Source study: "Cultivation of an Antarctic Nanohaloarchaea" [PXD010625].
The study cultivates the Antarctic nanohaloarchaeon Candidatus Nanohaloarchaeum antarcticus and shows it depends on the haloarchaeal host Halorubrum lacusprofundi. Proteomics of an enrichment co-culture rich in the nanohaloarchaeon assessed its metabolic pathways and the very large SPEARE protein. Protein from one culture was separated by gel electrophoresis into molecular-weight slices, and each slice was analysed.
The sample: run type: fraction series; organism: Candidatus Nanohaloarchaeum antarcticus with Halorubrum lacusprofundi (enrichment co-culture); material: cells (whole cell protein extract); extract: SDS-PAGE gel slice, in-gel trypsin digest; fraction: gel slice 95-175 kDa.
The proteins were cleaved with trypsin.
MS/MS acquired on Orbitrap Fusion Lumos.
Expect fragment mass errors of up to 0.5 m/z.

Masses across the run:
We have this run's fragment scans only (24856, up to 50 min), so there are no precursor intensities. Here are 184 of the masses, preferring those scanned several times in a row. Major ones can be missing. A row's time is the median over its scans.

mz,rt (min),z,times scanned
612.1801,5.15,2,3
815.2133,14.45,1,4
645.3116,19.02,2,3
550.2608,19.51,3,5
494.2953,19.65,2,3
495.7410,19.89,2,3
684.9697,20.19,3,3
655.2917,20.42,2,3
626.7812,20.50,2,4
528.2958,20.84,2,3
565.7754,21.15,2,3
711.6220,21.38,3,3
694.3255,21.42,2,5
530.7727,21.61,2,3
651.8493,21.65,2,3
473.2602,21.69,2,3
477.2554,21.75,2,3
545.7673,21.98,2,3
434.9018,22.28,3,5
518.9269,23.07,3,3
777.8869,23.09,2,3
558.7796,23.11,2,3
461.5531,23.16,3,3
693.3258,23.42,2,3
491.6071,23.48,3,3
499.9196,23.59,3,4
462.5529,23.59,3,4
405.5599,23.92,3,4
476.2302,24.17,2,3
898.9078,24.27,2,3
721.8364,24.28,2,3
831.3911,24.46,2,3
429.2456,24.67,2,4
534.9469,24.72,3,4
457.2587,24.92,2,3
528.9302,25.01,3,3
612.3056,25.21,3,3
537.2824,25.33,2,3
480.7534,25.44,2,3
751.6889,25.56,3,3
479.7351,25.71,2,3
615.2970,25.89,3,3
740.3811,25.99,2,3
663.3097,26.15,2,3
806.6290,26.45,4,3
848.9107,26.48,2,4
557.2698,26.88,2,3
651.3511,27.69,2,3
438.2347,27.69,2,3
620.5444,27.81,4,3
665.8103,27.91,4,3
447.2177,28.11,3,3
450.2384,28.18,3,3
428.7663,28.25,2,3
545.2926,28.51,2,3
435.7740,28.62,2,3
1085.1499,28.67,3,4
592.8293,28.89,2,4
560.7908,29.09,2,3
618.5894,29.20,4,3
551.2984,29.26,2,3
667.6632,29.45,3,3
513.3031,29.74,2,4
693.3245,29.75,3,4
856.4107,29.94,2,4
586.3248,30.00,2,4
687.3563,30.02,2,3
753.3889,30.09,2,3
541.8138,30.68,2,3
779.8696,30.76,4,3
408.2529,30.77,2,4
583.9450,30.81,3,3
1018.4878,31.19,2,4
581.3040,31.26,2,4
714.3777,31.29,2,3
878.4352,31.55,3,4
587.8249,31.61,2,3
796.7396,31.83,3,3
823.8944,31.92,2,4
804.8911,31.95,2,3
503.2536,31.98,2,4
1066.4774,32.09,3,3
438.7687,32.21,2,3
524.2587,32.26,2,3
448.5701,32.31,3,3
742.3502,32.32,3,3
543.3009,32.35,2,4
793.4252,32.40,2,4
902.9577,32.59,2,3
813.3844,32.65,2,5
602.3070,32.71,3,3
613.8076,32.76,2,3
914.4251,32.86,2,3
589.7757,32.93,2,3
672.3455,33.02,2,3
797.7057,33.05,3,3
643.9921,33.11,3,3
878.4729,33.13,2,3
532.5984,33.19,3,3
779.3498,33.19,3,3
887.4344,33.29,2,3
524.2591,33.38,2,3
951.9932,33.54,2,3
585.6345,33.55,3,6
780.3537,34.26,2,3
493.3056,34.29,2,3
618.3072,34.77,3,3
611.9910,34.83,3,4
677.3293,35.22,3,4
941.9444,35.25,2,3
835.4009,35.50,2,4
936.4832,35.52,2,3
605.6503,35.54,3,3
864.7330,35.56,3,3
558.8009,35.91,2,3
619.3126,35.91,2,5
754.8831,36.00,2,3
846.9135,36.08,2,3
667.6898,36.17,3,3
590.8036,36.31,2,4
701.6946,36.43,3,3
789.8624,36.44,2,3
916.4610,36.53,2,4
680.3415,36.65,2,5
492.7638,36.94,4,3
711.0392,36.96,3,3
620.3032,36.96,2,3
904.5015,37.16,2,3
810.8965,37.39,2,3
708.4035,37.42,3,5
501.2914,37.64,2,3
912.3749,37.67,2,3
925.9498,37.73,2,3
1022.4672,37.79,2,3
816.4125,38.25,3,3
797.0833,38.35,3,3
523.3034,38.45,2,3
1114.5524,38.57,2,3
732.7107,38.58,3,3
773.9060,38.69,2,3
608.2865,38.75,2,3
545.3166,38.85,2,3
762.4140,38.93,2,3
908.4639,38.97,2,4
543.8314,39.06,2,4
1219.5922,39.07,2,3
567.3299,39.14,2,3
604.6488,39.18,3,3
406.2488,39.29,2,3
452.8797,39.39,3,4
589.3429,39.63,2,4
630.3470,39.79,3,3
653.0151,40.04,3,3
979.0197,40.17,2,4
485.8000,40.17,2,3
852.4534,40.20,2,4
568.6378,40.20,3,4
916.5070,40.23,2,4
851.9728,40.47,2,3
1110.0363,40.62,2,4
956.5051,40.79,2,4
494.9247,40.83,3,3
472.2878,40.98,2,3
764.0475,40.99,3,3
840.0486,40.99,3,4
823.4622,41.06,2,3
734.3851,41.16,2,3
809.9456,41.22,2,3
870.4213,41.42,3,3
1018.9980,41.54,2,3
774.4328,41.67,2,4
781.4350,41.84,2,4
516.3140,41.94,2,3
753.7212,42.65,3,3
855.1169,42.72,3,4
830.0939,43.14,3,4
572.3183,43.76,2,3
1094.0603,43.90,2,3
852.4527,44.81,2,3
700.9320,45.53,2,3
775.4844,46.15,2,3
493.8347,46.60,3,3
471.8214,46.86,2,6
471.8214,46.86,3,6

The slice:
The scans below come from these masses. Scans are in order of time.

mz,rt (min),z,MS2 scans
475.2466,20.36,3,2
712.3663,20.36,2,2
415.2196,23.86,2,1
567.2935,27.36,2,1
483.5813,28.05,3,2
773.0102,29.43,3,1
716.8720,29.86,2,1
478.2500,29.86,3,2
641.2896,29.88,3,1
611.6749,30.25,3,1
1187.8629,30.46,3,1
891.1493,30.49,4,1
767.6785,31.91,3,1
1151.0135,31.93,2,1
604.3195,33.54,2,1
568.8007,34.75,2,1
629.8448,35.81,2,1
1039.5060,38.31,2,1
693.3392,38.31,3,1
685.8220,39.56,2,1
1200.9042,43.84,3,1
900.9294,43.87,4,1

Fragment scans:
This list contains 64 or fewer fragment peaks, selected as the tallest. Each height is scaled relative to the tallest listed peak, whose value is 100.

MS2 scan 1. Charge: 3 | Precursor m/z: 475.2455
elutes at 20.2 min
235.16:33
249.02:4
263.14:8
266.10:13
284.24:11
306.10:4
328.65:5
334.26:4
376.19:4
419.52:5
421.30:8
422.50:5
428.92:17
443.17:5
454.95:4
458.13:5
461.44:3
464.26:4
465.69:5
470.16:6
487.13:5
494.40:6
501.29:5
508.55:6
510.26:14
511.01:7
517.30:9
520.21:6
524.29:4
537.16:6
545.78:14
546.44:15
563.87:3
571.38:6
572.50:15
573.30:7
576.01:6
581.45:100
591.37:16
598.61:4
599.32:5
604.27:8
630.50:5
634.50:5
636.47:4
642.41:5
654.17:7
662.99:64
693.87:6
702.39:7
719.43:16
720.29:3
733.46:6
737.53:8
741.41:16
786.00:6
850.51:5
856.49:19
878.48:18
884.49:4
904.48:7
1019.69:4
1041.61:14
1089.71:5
Call: VYAAYHQAVHHK
Confidence: very strong, 99%
Peaks accounted for:
ion	m/z
y10++	581.45
y11++	662.99
a2	235.16
y7	856.49
y7++	428.92
y5	591.37
y6	719.43
y9++	545.78
y8++	510.26
y2-H2O	266.10
y2	284.24
b2	263.14
y3	421.30
b8	904.48
y8	1019.69
b3	334.26
y6 isotope	720.29

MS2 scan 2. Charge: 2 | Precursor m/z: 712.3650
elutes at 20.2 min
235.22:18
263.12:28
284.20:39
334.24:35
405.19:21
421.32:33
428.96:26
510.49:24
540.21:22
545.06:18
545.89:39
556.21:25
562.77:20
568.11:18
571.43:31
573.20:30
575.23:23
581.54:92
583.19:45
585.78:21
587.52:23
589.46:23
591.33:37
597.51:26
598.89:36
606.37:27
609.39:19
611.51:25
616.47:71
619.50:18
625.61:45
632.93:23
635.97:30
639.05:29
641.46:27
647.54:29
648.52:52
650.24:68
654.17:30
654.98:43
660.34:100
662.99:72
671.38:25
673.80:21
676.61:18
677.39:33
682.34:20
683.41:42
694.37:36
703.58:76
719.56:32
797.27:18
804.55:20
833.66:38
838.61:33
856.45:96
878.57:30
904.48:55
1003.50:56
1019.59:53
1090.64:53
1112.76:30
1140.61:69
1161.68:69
The same neutral mass as scan 1, in a different charge state and at about the same time. Shared peaks include that scan's y6, y7, y7++, y8, y8++, y9++, y10++ and y11++.
Call: VYAAYHQAVHHK
Confidence: very strong, 99%
Peaks accounted for:
ion	m/z
y7	856.45
y10++	581.54
precursor-H2O++	703.58
y11++	662.99
y10	1161.68
b10	1140.61
b9	1003.50
b8	904.48
y8	1019.59
y9	1090.64
y9++	545.89
y2	284.20
y5	591.33
b3	334.24
y3	421.32
y6	719.56
b2	263.12
y7++	428.96
y8++	510.49
b4	405.19
a2	235.22

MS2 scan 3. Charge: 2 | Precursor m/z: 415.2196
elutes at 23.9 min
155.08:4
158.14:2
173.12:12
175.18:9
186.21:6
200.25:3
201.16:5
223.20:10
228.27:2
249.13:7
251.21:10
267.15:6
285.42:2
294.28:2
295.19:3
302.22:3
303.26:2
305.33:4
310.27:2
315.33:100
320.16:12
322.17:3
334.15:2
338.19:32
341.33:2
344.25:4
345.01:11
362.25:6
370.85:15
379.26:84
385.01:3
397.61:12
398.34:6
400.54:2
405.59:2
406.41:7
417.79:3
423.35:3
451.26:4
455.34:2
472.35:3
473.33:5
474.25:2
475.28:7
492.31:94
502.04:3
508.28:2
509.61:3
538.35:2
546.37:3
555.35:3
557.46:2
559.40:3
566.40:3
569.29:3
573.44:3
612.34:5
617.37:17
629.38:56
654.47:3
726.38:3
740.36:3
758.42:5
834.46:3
Call: AEHIGFR
Confidence: very strong, 98%
Peaks accounted for:
ion	m/z
y5++	315.33
y4	492.31
y3	379.26
y5	629.38
b3	338.19
y6-H2O++	370.85
a2	173.12
b3-H2O	320.16
y1	175.18
y4-NH3	475.28
y3-NH3	362.25
y6	758.42
b2	201.16
y5-NH3	612.34
b4	451.26
y2	322.17
y1-NH3	158.14
b5	508.28
a3	310.27

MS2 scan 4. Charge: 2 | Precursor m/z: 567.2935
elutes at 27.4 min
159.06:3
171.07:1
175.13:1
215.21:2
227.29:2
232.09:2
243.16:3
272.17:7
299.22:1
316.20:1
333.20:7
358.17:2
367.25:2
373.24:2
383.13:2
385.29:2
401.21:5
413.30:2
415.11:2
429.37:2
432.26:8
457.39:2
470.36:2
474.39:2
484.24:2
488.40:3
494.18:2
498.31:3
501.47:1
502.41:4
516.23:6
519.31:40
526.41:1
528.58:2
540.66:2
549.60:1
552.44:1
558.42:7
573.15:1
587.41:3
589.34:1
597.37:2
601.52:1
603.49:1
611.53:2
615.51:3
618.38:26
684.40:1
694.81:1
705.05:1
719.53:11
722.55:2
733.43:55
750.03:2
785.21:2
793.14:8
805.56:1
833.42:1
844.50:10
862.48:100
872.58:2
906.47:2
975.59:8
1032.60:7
Call: TGIEDVSVTGR
Confidence: very strong, 99%
Peaks accounted for:
ion	m/z
y8	862.48
y7	733.43
y5	519.31
y6	618.38
y8-H2O	844.50
y4	432.26
y9	975.59
b3	272.17
precursor-H2O++	558.42
y10	1032.60
y3	333.20
b5	516.23
b4	401.21
b5-H2O	498.31
b2	159.06
a6	587.41
y7-H2O++	358.17
a4	373.24
b6-H2O	597.37
y2	232.09

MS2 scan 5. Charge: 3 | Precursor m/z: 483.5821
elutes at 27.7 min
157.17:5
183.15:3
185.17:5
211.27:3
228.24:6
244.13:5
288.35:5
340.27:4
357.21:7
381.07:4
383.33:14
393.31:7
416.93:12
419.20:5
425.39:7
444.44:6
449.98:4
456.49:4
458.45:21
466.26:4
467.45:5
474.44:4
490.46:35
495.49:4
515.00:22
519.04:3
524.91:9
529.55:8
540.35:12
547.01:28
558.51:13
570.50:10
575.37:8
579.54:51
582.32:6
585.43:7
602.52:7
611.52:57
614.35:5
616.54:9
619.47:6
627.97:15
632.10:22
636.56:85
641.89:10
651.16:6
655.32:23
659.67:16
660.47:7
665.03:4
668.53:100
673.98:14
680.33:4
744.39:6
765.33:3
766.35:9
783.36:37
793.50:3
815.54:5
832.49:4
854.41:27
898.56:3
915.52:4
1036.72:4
Call: INEIM[+15.9949]AGEFRPR
Confidence: very strong, 99%
Peaks accounted for:
ion	m/z
y11++	668.53
y10++	611.52
y8++	490.46
y9++	547.01
y11-H2O++ or y11-NH3++	659.67
y7++	416.93
y4	575.37
b3	357.21
b2	228.24
y1-H2O	157.17
y7	832.49

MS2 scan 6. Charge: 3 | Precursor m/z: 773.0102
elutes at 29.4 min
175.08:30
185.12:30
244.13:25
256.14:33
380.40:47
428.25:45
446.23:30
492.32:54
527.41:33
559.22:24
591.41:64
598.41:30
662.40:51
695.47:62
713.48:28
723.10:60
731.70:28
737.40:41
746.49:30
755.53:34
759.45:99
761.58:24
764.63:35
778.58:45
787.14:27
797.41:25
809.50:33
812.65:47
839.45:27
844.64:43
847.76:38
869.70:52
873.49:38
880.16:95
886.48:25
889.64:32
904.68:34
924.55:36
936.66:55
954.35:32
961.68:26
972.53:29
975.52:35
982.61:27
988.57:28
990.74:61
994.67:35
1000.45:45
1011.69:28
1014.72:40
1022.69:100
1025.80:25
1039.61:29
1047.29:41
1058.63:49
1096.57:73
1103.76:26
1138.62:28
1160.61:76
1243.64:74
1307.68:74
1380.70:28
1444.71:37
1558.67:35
Call: DSAGDIADQHFGDDNPAVVM[+15.9949]AR
Confidence: very strong, 99%
Peaks accounted for:
ion	m/z
y19++	1022.69
y7	759.45
y16++	880.16
y11	1160.61
y12	1307.68
y5	591.41
y13++ or b14++	723.10
y17++	936.66
y4	492.32
y6	662.40
y7++	380.40
y15++	844.64
y8	873.49
y13	1444.71
b15	1558.67
b3-H2O	256.14
b2-H2O	185.12
b5	446.23
y1 or a2	175.08
y9	988.57
y14++	787.14
y10	1103.76
b6	559.22

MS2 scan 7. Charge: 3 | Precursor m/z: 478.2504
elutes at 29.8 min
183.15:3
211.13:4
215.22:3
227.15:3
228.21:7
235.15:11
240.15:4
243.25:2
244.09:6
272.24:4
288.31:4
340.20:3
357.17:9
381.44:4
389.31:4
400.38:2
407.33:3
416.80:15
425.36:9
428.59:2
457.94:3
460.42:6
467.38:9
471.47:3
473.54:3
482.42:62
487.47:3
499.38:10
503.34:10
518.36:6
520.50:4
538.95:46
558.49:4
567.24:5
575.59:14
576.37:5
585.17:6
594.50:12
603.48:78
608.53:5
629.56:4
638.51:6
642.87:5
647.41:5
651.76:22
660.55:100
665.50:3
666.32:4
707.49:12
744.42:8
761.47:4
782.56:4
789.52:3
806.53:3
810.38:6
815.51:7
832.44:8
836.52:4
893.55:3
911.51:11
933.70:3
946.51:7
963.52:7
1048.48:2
Against scan 5, this peptide measures about 16.00 Da lighter. The peaks in common include scan 5's b2, b3, y7 and y7++. Shifted by that mass, divided by the ion's charge: that scan's y8++ to 482.42, y9++ to 538.95, y10++ to 603.48, y11++ to 660.55.
Call: INEIMAGEFRPR
Confidence: very strong, 99%
Peaks accounted for:
ion	m/z
y11++	660.55
y10++	603.48
y8++	482.42
y9++	538.95
y11-NH3++ or y11-H2O++	651.76
y7++	416.80
y10-H2O++	594.50
b9++	503.34
b3	357.17
y7	832.44
y6-NH3	744.42
y8	963.52
b2	228.21
y8-NH3	946.51
y6	761.47
y2	272.24
b2-NH3	211.13
b3-NH3	340.20

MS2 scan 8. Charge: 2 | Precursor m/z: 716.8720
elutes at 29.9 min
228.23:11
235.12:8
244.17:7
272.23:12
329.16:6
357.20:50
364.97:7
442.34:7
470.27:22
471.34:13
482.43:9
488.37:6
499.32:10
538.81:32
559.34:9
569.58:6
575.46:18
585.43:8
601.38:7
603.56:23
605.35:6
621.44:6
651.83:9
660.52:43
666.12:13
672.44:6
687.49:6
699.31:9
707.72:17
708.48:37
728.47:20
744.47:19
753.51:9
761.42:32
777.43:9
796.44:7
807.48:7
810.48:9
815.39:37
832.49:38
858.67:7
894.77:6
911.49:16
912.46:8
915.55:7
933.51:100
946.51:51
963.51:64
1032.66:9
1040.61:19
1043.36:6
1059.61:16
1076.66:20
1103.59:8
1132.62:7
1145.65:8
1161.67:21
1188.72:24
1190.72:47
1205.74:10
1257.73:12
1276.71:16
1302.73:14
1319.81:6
The same neutral mass as scan 7, in a different charge state and at about the same time. Recurring here: scan 7's y2, y6, y7, y8, y8++, y9++, y10++ and y11++.
Call: INEIMAGEFRPR
Confidence: very strong, 99%
Peaks accounted for:
ion	m/z
y8	963.51
y8-NH3	946.51
b3	357.20
y11++	660.52
y7	832.49
y9++	538.81
y6	761.42
y10++	603.56
b4	470.27
b10	1161.67
y9	1076.66
y6-NH3	744.47
y4	575.46
precursor-H2O++	707.72
y9-NH3	1059.61
y11-NH3	1302.73
y2	272.23
b2	228.23
y10	1205.74
y8++	482.43
b5	601.38
a4	442.34
a3	329.16
y5-NH3	687.49
b6	672.44
y11	1319.81

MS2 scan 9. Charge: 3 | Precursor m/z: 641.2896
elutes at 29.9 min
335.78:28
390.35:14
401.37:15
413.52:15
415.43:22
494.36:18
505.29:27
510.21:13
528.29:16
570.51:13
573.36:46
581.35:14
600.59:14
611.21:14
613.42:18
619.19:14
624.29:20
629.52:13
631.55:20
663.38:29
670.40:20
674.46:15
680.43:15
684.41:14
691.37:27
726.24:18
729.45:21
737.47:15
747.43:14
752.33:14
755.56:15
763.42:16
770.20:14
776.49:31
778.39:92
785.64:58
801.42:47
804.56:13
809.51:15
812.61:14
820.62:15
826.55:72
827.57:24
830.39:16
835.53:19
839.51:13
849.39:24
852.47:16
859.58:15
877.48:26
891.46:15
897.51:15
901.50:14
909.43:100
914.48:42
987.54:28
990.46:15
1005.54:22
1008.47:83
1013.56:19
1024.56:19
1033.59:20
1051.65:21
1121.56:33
Call: MQQGQPMIVMSE[+57.0215]DSQR
Confidence: moderate, 65%
Other possibilities: MQQGQPMIVMSED[+57.0215]SQR, very weak, 10%
Peaks accounted for under the best match:
ion	m/z
y7	909.43
y6	778.39
y8	1008.47
b7	801.42
b8	914.48
y9	1121.56
y5	691.37
y4	505.29
b6	670.40
b9	1013.56
y3	390.35

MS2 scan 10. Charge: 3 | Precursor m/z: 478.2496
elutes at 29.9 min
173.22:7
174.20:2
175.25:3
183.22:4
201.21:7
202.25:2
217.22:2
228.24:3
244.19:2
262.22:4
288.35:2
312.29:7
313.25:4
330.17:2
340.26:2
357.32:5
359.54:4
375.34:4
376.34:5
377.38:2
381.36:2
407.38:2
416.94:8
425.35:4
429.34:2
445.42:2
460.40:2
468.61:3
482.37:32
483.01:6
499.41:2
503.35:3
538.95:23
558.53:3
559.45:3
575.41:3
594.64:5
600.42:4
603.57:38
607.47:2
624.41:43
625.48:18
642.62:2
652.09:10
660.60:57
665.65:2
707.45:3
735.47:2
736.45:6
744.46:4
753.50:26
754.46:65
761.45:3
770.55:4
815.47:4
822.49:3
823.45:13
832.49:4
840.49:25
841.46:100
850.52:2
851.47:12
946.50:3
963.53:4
Same precursor as scan 7 and at about the same time. Recurring here: scan 7's y6, y7, y7++, y8, y8++, y9++, y10++ and y11++.
Call: INEIMAGEFRPR
Confidence: very strong, 99%
Peaks accounted for:
ion	m/z
y11++	660.60
y10++	603.57
y8++	482.37
b8-H2O	840.49
y9++	538.95
y7++	416.94
b3	357.32
y7	832.49
y8	963.53
b2	228.24
y4	575.41
y6	761.45
y1	175.25
y6++	381.36

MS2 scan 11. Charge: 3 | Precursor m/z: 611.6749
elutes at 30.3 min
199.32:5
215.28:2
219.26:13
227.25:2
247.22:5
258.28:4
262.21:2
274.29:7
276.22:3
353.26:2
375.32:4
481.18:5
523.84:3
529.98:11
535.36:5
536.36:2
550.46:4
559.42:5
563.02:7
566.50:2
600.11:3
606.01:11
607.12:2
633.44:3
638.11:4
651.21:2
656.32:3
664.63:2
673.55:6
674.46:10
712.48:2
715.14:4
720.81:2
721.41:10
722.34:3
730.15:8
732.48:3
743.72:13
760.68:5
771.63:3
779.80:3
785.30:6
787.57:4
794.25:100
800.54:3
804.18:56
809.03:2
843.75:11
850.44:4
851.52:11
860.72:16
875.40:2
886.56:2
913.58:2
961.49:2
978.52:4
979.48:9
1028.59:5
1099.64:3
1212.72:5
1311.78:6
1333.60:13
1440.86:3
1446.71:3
Call: FVSGK[+14.0157]REEVIDALVEK
Confidence: very weak, 30%
Other possibilities: FVSGKRE[+14.0157]EVIDALVEK, very weak, 20%; FVSGKREE[+14.0157]VIDALVEK, very weak, 15%; FVSGKR[+14.0157]EEVIDALVEK, very weak, 15%
Peaks accounted for under the best match:
ion	m/z
y14++	794.25
a2	219.26
y14+++	529.98
precursor-H2O+++	606.01
y15++	843.75
y6	674.46
b13++	730.15
b12++	673.55
b2	247.22
y5	559.42
b9-H2O	1028.59
y7	787.57
y3	375.32
b11++	638.11
y2	276.22
y6-H2O	656.32
b7-H2O	800.54
b13-H2O	1440.86
y11++	651.21
y8	886.56

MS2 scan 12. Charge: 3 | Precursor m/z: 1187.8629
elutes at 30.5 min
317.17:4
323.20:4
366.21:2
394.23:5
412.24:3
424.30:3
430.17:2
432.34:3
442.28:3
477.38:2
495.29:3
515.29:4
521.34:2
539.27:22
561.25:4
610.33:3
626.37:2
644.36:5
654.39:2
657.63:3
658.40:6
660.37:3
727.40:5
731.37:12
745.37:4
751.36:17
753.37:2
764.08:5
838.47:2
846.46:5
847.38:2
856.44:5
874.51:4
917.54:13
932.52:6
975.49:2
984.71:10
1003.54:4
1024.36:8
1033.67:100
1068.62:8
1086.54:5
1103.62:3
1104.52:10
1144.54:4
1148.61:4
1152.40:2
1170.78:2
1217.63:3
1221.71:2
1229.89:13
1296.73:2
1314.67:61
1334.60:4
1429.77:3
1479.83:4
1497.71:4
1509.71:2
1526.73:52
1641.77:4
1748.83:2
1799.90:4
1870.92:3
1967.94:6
Call: DVTQAETEETPGPAAPPAGTDPDPNADADAVEDAAR
Confidence: very strong, 99%
Peaks accounted for:
ion	m/z
y13	1314.67
y15	1526.73
y9	917.54
y26++	1229.89
y7	731.37
b10	1104.52
y20++	984.71
y21-H2O++ or y21-NH3++	1024.36
y22++	1068.62
y20	1967.94
b8-H2O	856.44
y15++	764.08
b6	644.36
b7-H2O	727.40
y18	1799.90
b5	515.29
y5	561.25
b15	1497.71
y3	317.17
b7	745.37
y16	1641.77
b8	874.51
b9	1003.54
y12	1217.63
y14	1429.77
y11	1103.62
y6	660.37
y19	1870.92
y4	432.34
y7++	366.21
b6-H2O	626.37

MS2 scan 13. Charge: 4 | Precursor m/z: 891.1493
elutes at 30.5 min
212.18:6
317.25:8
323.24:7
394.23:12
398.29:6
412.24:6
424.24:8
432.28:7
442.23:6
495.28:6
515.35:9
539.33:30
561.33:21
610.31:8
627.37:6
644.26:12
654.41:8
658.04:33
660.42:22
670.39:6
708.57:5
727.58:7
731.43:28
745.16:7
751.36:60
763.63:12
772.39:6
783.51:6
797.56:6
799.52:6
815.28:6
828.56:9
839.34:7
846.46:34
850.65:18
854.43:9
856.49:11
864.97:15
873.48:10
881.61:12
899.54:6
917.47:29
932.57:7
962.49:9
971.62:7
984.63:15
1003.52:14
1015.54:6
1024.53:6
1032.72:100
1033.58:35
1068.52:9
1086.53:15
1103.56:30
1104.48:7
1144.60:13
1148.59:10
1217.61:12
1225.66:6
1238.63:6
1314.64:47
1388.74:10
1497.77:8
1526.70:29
The same neutral mass as scan 12, at another charge and at about the same time. Recurring here: scan 12's y7, y9, y11, y12, y13, y15, y20++ and y22++.
Call: DVTQAETEETPGPAAPPAGTDPDPNADADAVEDAAR
Confidence: very strong, 99%
Peaks accounted for:
ion	m/z
y10 or y21++	1032.72
y13	1314.64
y8	846.46
y13++	658.04
y11	1103.56
y15	1526.70
y9	917.47
y7	731.43
y6	660.42
y5	561.33
b10-H2O or y11-NH3	1086.53
y20++	984.63
b9	1003.52
y12	1217.61
b6	644.26
b8-H2O	856.49
b5	515.35
y22++	1068.52
y3	317.25
b15	1497.77
y4	432.28
y9-H2O	899.54
b6-NH3	627.37
y10-NH3	1015.54

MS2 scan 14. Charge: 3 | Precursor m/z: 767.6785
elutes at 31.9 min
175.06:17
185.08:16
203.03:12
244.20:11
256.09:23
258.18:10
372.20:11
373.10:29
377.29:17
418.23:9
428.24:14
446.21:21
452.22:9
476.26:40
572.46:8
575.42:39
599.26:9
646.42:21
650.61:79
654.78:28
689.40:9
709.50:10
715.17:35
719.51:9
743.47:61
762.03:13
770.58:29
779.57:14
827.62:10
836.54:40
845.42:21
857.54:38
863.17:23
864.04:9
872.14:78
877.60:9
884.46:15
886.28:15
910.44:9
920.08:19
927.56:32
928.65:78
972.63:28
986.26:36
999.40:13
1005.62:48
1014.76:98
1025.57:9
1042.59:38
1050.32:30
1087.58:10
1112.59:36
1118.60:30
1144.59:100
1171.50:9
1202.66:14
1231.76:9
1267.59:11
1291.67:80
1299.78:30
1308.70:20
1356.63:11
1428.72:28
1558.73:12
Compared with scan 6, the neutral mass is about 16.00 Da lighter. Recurring here: scan 6's b5 and b15. Moved by the same mass, divided by the ion's charge: scan 6's y4 to 476.26, y5 to 575.42, y6 to 646.42, y7 to 743.47, y7++ to 372.20.
Call: DSAGDIADQHFGDDNPAVVMAR
Confidence: very strong, 99%
Peaks accounted for:
ion	m/z
y11	1144.59
y19++	1014.76
y12	1291.67
y16++	872.14
y17++	928.65
y7	743.47
y19-H2O++	1005.62
y15++	836.54
y4	476.26
y5	575.42
y8	857.54
y18++	986.26
y13++	715.17
y20++	1050.32
y13	1428.72
y9	972.63
b3-H2O	256.09
b5	446.21
a9	845.42
y6	646.42
y1 or a2	175.06
y3	377.29
b2-H2O	185.08
b5-H2O	428.24
precursor-H2O+++	762.03
b2	203.03
b15	1558.73
y7++	372.20
y10	1087.58
y15-H2O++	827.62
a5	418.23

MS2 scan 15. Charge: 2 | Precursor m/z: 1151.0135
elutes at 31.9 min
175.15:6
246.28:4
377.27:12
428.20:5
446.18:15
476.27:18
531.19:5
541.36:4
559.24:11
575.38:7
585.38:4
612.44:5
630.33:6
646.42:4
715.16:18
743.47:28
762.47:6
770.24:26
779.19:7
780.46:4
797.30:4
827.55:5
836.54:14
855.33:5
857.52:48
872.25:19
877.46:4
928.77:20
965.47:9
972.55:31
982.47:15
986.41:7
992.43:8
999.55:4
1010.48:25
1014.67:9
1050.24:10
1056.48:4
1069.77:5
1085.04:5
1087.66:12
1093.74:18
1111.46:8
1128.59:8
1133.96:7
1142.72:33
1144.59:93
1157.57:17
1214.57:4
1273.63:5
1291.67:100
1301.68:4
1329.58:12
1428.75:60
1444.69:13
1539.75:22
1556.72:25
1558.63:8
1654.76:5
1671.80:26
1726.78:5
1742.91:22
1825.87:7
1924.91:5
The same neutral mass as scan 14, in a different charge state and at about the same time. Recurring here: scan 14's y12, y13, y13++, y15++, y16++, y17++, y19++ and y20++.
Call: DSAGDIADQHFGDDNPAVVMAR
Confidence: very strong, 99%
Peaks accounted for:
ion	m/z
y12	1291.67
y11	1144.59
y13	1428.75
y8	857.52
y9	972.55
y7	743.47
y15	1671.80
b10	1010.48
y14	1556.72
y14-NH3	1539.75
y16	1742.91
y17++	928.77
y16++	872.25
y4	476.27
y13++	715.16
y21++	1093.74
b11	1157.57
a10	982.47
b5	446.18
y15++	836.54
b14	1444.69
y10	1087.66
b13	1329.58
y3	377.27
b6	559.24
y20++	1050.24
y19++	1014.67
b15	1558.63
b10-H2O	992.43
y14++	779.19
b18	1825.87
y5	575.38
b7	630.33
b17	1726.78
y15-NH3	1654.76
b7-H2O	612.44
b5-H2O	428.20
y12-H2O	1273.63
b9-H2O	855.33
y15-H2O++	827.55
a6	531.19
b19	1924.91
y6	646.42
b6-H2O	541.36
y2	246.28
a13	1301.68
b12	1214.57

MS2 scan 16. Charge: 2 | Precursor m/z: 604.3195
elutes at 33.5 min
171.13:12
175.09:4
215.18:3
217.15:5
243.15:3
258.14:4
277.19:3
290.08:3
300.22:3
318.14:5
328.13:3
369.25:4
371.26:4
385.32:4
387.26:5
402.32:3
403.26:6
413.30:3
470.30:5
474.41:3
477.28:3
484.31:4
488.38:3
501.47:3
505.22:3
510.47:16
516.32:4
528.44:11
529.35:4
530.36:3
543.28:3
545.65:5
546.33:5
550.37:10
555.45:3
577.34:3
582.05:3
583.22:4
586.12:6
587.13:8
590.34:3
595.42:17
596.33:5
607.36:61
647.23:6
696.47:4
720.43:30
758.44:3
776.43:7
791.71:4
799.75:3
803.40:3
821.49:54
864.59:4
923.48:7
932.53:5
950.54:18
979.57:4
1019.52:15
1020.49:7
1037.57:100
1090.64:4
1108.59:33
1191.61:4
Call: VASETLGFLDR
Confidence: very strong, 99%
Peaks accounted for:
ion	m/z
y9	1037.57
y5	607.36
y7	821.49
y10	1108.59
y6	720.43
y8	950.54
precursor-H2O++	595.42
y9-H2O++	510.47
y9-H2O	1019.52
b2	171.13
y4	550.37
y3	403.26
b5-H2O	470.30
b4	387.26
y8-H2O	932.53
y10-H2O	1090.64
b4-H2O	369.25
y1	175.09
b3	258.14
y3-H2O	385.32
y5-NH3	590.34
y7-H2O	803.40
b5	488.38
y2	290.08

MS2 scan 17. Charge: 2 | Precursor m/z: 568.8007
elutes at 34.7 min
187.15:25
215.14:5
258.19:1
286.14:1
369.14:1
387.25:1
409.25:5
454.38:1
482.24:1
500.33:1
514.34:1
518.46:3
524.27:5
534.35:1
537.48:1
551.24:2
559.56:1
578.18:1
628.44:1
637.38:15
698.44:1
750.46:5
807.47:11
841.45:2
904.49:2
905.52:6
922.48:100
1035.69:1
Call: TLDGYIGEIR
Confidence: moderate, 80%
Other possibilities: TLDGIYGEIR, very weak, 5%
Peaks accounted for under the best match:
ion	m/z
y8	922.48
a2	187.15
y7	807.47
y8-NH3	905.52
b2	215.14
y6	750.46
y9++	518.46
y8-H2O	904.49
b4	387.25

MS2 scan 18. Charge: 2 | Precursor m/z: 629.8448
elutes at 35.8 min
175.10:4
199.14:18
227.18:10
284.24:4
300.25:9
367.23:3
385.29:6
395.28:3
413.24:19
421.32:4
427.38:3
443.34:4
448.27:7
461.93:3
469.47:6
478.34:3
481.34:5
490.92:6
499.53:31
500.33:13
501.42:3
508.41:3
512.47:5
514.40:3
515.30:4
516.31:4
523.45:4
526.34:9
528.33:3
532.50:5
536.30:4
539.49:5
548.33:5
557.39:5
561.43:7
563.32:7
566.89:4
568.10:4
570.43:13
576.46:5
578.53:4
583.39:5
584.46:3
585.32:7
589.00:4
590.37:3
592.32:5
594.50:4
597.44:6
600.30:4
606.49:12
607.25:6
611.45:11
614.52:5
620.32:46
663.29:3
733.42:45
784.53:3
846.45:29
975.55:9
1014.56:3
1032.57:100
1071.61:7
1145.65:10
Call: LLGEILGDC[+57.0215]IR
Confidence: very strong, 99%
Peaks accounted for:
ion	m/z
y9	1032.57
y5	620.32
y6	733.42
y7	846.45
b4	413.24
a2	199.14
a6	611.45
b2	227.18
y10	1145.65
b5	526.34
y8	975.55
y3	448.27
y4	563.32
a4	385.29
y1	175.10
b3	284.24
y9-H2O	1014.56
y6++	367.23
b4-H2O	395.28
b5-H2O	508.41

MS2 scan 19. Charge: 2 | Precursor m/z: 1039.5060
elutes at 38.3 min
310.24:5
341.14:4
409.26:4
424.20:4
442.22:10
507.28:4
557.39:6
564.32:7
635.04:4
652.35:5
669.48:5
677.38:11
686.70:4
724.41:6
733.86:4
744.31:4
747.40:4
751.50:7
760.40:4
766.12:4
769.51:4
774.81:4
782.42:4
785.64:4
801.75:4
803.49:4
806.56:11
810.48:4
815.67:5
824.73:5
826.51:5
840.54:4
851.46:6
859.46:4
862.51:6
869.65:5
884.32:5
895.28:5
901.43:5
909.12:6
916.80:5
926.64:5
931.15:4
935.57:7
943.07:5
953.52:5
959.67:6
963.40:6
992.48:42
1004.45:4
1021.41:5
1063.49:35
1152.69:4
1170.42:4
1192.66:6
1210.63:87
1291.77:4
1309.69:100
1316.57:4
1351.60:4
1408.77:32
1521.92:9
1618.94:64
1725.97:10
Call: ENDTPLVVFAGEELGTGSSR
Confidence: very strong, 99%
Peaks accounted for:
ion	m/z
y13	1309.69
y12	1210.63
y16	1618.94
y10	992.48
y11	1063.49
y14	1408.77
y8	806.56
y7	677.38
b4-H2O	442.22
y15	1521.92
y9	935.57
b7-H2O	751.50
y6	564.32
y12-H2O	1192.66
b8-NH3	851.46
b5	557.39
b6-H2O	652.35
b7	769.51
b3-H2O	341.14
y13-H2O	1291.77
a8	840.54
y5	507.28

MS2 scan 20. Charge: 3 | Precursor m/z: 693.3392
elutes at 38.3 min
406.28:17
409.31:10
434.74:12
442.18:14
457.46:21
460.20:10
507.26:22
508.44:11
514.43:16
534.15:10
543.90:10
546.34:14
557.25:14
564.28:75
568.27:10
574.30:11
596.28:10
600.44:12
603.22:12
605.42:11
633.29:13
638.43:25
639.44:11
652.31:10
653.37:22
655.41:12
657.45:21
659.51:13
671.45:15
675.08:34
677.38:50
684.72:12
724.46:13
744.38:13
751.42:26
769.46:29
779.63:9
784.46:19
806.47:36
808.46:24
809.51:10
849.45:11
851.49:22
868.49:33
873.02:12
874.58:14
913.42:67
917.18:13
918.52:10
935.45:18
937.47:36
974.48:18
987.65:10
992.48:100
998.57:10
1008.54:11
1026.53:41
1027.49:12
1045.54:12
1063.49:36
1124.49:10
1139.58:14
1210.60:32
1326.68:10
The same neutral mass as scan 19, in a different charge state and at about the same time. The peaks in common include that scan's y5, y6, y7, y8, y9, y10, y11 and y12.
Call: ENDTPLVVFAGEELGTGSSR
Confidence: very strong, 99%
Peaks accounted for:
ion	m/z
y10	992.48
y6	564.28
y7	677.38
y11	1063.49
y8	806.47
b8	868.49
y12	1210.60
b7	769.46
b7-H2O	751.42
y5	507.26
y17-H2O++ or b8-NH3	851.49
y9	935.45
y4	406.28
b5	557.25
b4-H2O	442.18
y11-H2O	1045.54
y13++	655.41
b6-H2O	652.31
b10++	543.90
b4	460.20

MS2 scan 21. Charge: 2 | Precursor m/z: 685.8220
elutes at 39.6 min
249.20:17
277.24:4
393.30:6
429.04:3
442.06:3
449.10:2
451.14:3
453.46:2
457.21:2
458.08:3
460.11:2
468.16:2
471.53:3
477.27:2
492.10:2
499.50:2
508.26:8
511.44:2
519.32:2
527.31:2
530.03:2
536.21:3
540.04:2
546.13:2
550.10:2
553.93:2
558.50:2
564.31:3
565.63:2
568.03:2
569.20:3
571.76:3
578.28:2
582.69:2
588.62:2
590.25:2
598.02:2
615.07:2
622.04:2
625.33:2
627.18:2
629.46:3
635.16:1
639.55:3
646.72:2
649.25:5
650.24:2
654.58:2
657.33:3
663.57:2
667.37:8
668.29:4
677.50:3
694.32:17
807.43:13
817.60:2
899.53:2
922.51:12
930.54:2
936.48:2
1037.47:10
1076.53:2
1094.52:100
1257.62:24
Call: LYGDDLWDAFR
Confidence: very strong, 99%
Peaks accounted for:
ion	m/z
y9	1094.52
y10	1257.62
a2	249.20
y5	694.32
y6	807.43
y7	922.51
y8	1037.47
y4	508.26
y3	393.30
b2	277.24
a5	536.21
y10++	629.46
b5	564.31

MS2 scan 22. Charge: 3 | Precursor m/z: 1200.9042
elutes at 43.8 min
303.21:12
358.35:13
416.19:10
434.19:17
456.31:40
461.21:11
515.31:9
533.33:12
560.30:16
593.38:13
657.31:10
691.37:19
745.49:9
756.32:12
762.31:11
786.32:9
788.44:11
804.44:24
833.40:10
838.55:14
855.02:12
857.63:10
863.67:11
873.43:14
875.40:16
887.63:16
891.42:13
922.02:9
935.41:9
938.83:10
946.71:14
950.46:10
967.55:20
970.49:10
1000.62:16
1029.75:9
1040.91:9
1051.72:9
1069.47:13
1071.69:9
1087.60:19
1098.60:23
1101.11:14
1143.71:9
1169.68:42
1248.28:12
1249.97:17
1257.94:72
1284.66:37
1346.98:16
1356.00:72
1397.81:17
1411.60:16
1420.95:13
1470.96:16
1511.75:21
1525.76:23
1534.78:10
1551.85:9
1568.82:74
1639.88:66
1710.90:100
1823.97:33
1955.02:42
Call: SSGAMVQTEPVPTDFVMIAAGNLDAMENMHPALR
Confidence: very strong, 99%
Peaks accounted for:
ion	m/z
y16	1710.90
y14	1568.82
y23++	1257.94
y25++	1356.00
y15	1639.88
y10	1169.68
y18	1955.02
y4	456.31
y11	1284.66
y17	1823.97
y28-H2O++	1525.76
y9	1098.60
y13	1511.75
y8	967.55
b11	1087.60
b5	434.19
y12	1397.81
y25-H2O++	1346.98
y27++	1470.96
y20++	1101.11
b9-H2O	873.43
y7	838.55
b9	891.42
y5	593.38
b4	303.21
b6	533.33
b8	762.31
b10-H2O	970.49
b5-H2O	416.19
y28++	1534.78
y8-NH3	950.46
b8-NH3	745.49
y14-NH3	1551.85
b6-H2O	515.31

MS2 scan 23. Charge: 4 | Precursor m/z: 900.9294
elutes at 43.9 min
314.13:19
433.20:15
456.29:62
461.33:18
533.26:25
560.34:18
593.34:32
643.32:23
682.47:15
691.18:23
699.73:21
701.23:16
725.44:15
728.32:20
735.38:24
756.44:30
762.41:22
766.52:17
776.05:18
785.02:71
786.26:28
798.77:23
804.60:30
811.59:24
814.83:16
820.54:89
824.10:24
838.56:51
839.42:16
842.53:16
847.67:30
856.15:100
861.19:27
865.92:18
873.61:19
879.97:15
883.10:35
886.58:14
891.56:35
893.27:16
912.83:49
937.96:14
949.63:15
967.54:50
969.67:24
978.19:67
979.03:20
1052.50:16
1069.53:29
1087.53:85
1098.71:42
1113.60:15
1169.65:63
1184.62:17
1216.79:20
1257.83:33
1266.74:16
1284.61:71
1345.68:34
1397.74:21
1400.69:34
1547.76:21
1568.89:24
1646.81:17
Same neutral mass as scan 22, in a different charge state and at about the same time. The peaks in common include scan 22's y7, y8, y9, y10, y11, y12, y14 and y23++.
Call: SSGAMVQTEPVPTDFVMIAAGNLDAMENMHPALR
Confidence: very strong, 99%
Peaks accounted for:
ion	m/z
y16++	856.15
y15++ or y7-H2O	820.54
b11	1087.53
y11	1284.61
y14++	785.02
y18++	978.19
y10	1169.65
y4	456.29
y7	838.56
y8	967.54
y17++	912.83
y9	1098.71
b9	891.56
b14	1400.69
y23++	1257.83
y5	593.34
y13++	756.44
b11-H2O	1069.53
b6	533.26
y14	1568.89
b16++	824.10
b8	762.41
b15	1547.76
y12	1397.74
b24++	1216.79
b16	1646.81
b12	1184.62
y7 isotope	839.42

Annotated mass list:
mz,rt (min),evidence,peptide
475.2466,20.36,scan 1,VYAAYHQAVHHK
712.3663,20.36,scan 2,VYAAYHQAVHHK
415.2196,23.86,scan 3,AEHIGFR
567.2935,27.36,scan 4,TGIEDVSVTGR
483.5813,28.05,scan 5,INEIM[+15.9949]AGEFRPR
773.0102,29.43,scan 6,DSAGDIADQHFGDDNPAVVM[+15.9949]AR
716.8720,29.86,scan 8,INEIMAGEFRPR
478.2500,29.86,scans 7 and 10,INEIMAGEFRPR
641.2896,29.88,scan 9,MQQGQPMIVMSE[+57.0215]DSQR (uncertain)
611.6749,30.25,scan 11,FVSGK[+14.0157]REEVIDALVEK (only a guess)
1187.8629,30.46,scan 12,DVTQAETEETPGPAAPPAGTDPDPNADADAVEDAAR
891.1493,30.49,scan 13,DVTQAETEETPGPAAPPAGTDPDPNADADAVEDAAR
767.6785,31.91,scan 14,DSAGDIADQHFGDDNPAVVMAR
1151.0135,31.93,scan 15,DSAGDIADQHFGDDNPAVVMAR
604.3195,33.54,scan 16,VASETLGFLDR
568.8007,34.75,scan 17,TLDGYIGEIR (uncertain)
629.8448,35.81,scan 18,LLGEILGDC[+57.0215]IR
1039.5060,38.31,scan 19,ENDTPLVVFAGEELGTGSSR
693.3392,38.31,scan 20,ENDTPLVVFAGEELGTGSSR
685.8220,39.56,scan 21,LYGDDLWDAFR
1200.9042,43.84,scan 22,SSGAMVQTEPVPTDFVMIAAGNLDAMENMHPALR
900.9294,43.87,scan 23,SSGAMVQTEPVPTDFVMIAAGNLDAMENMHPALR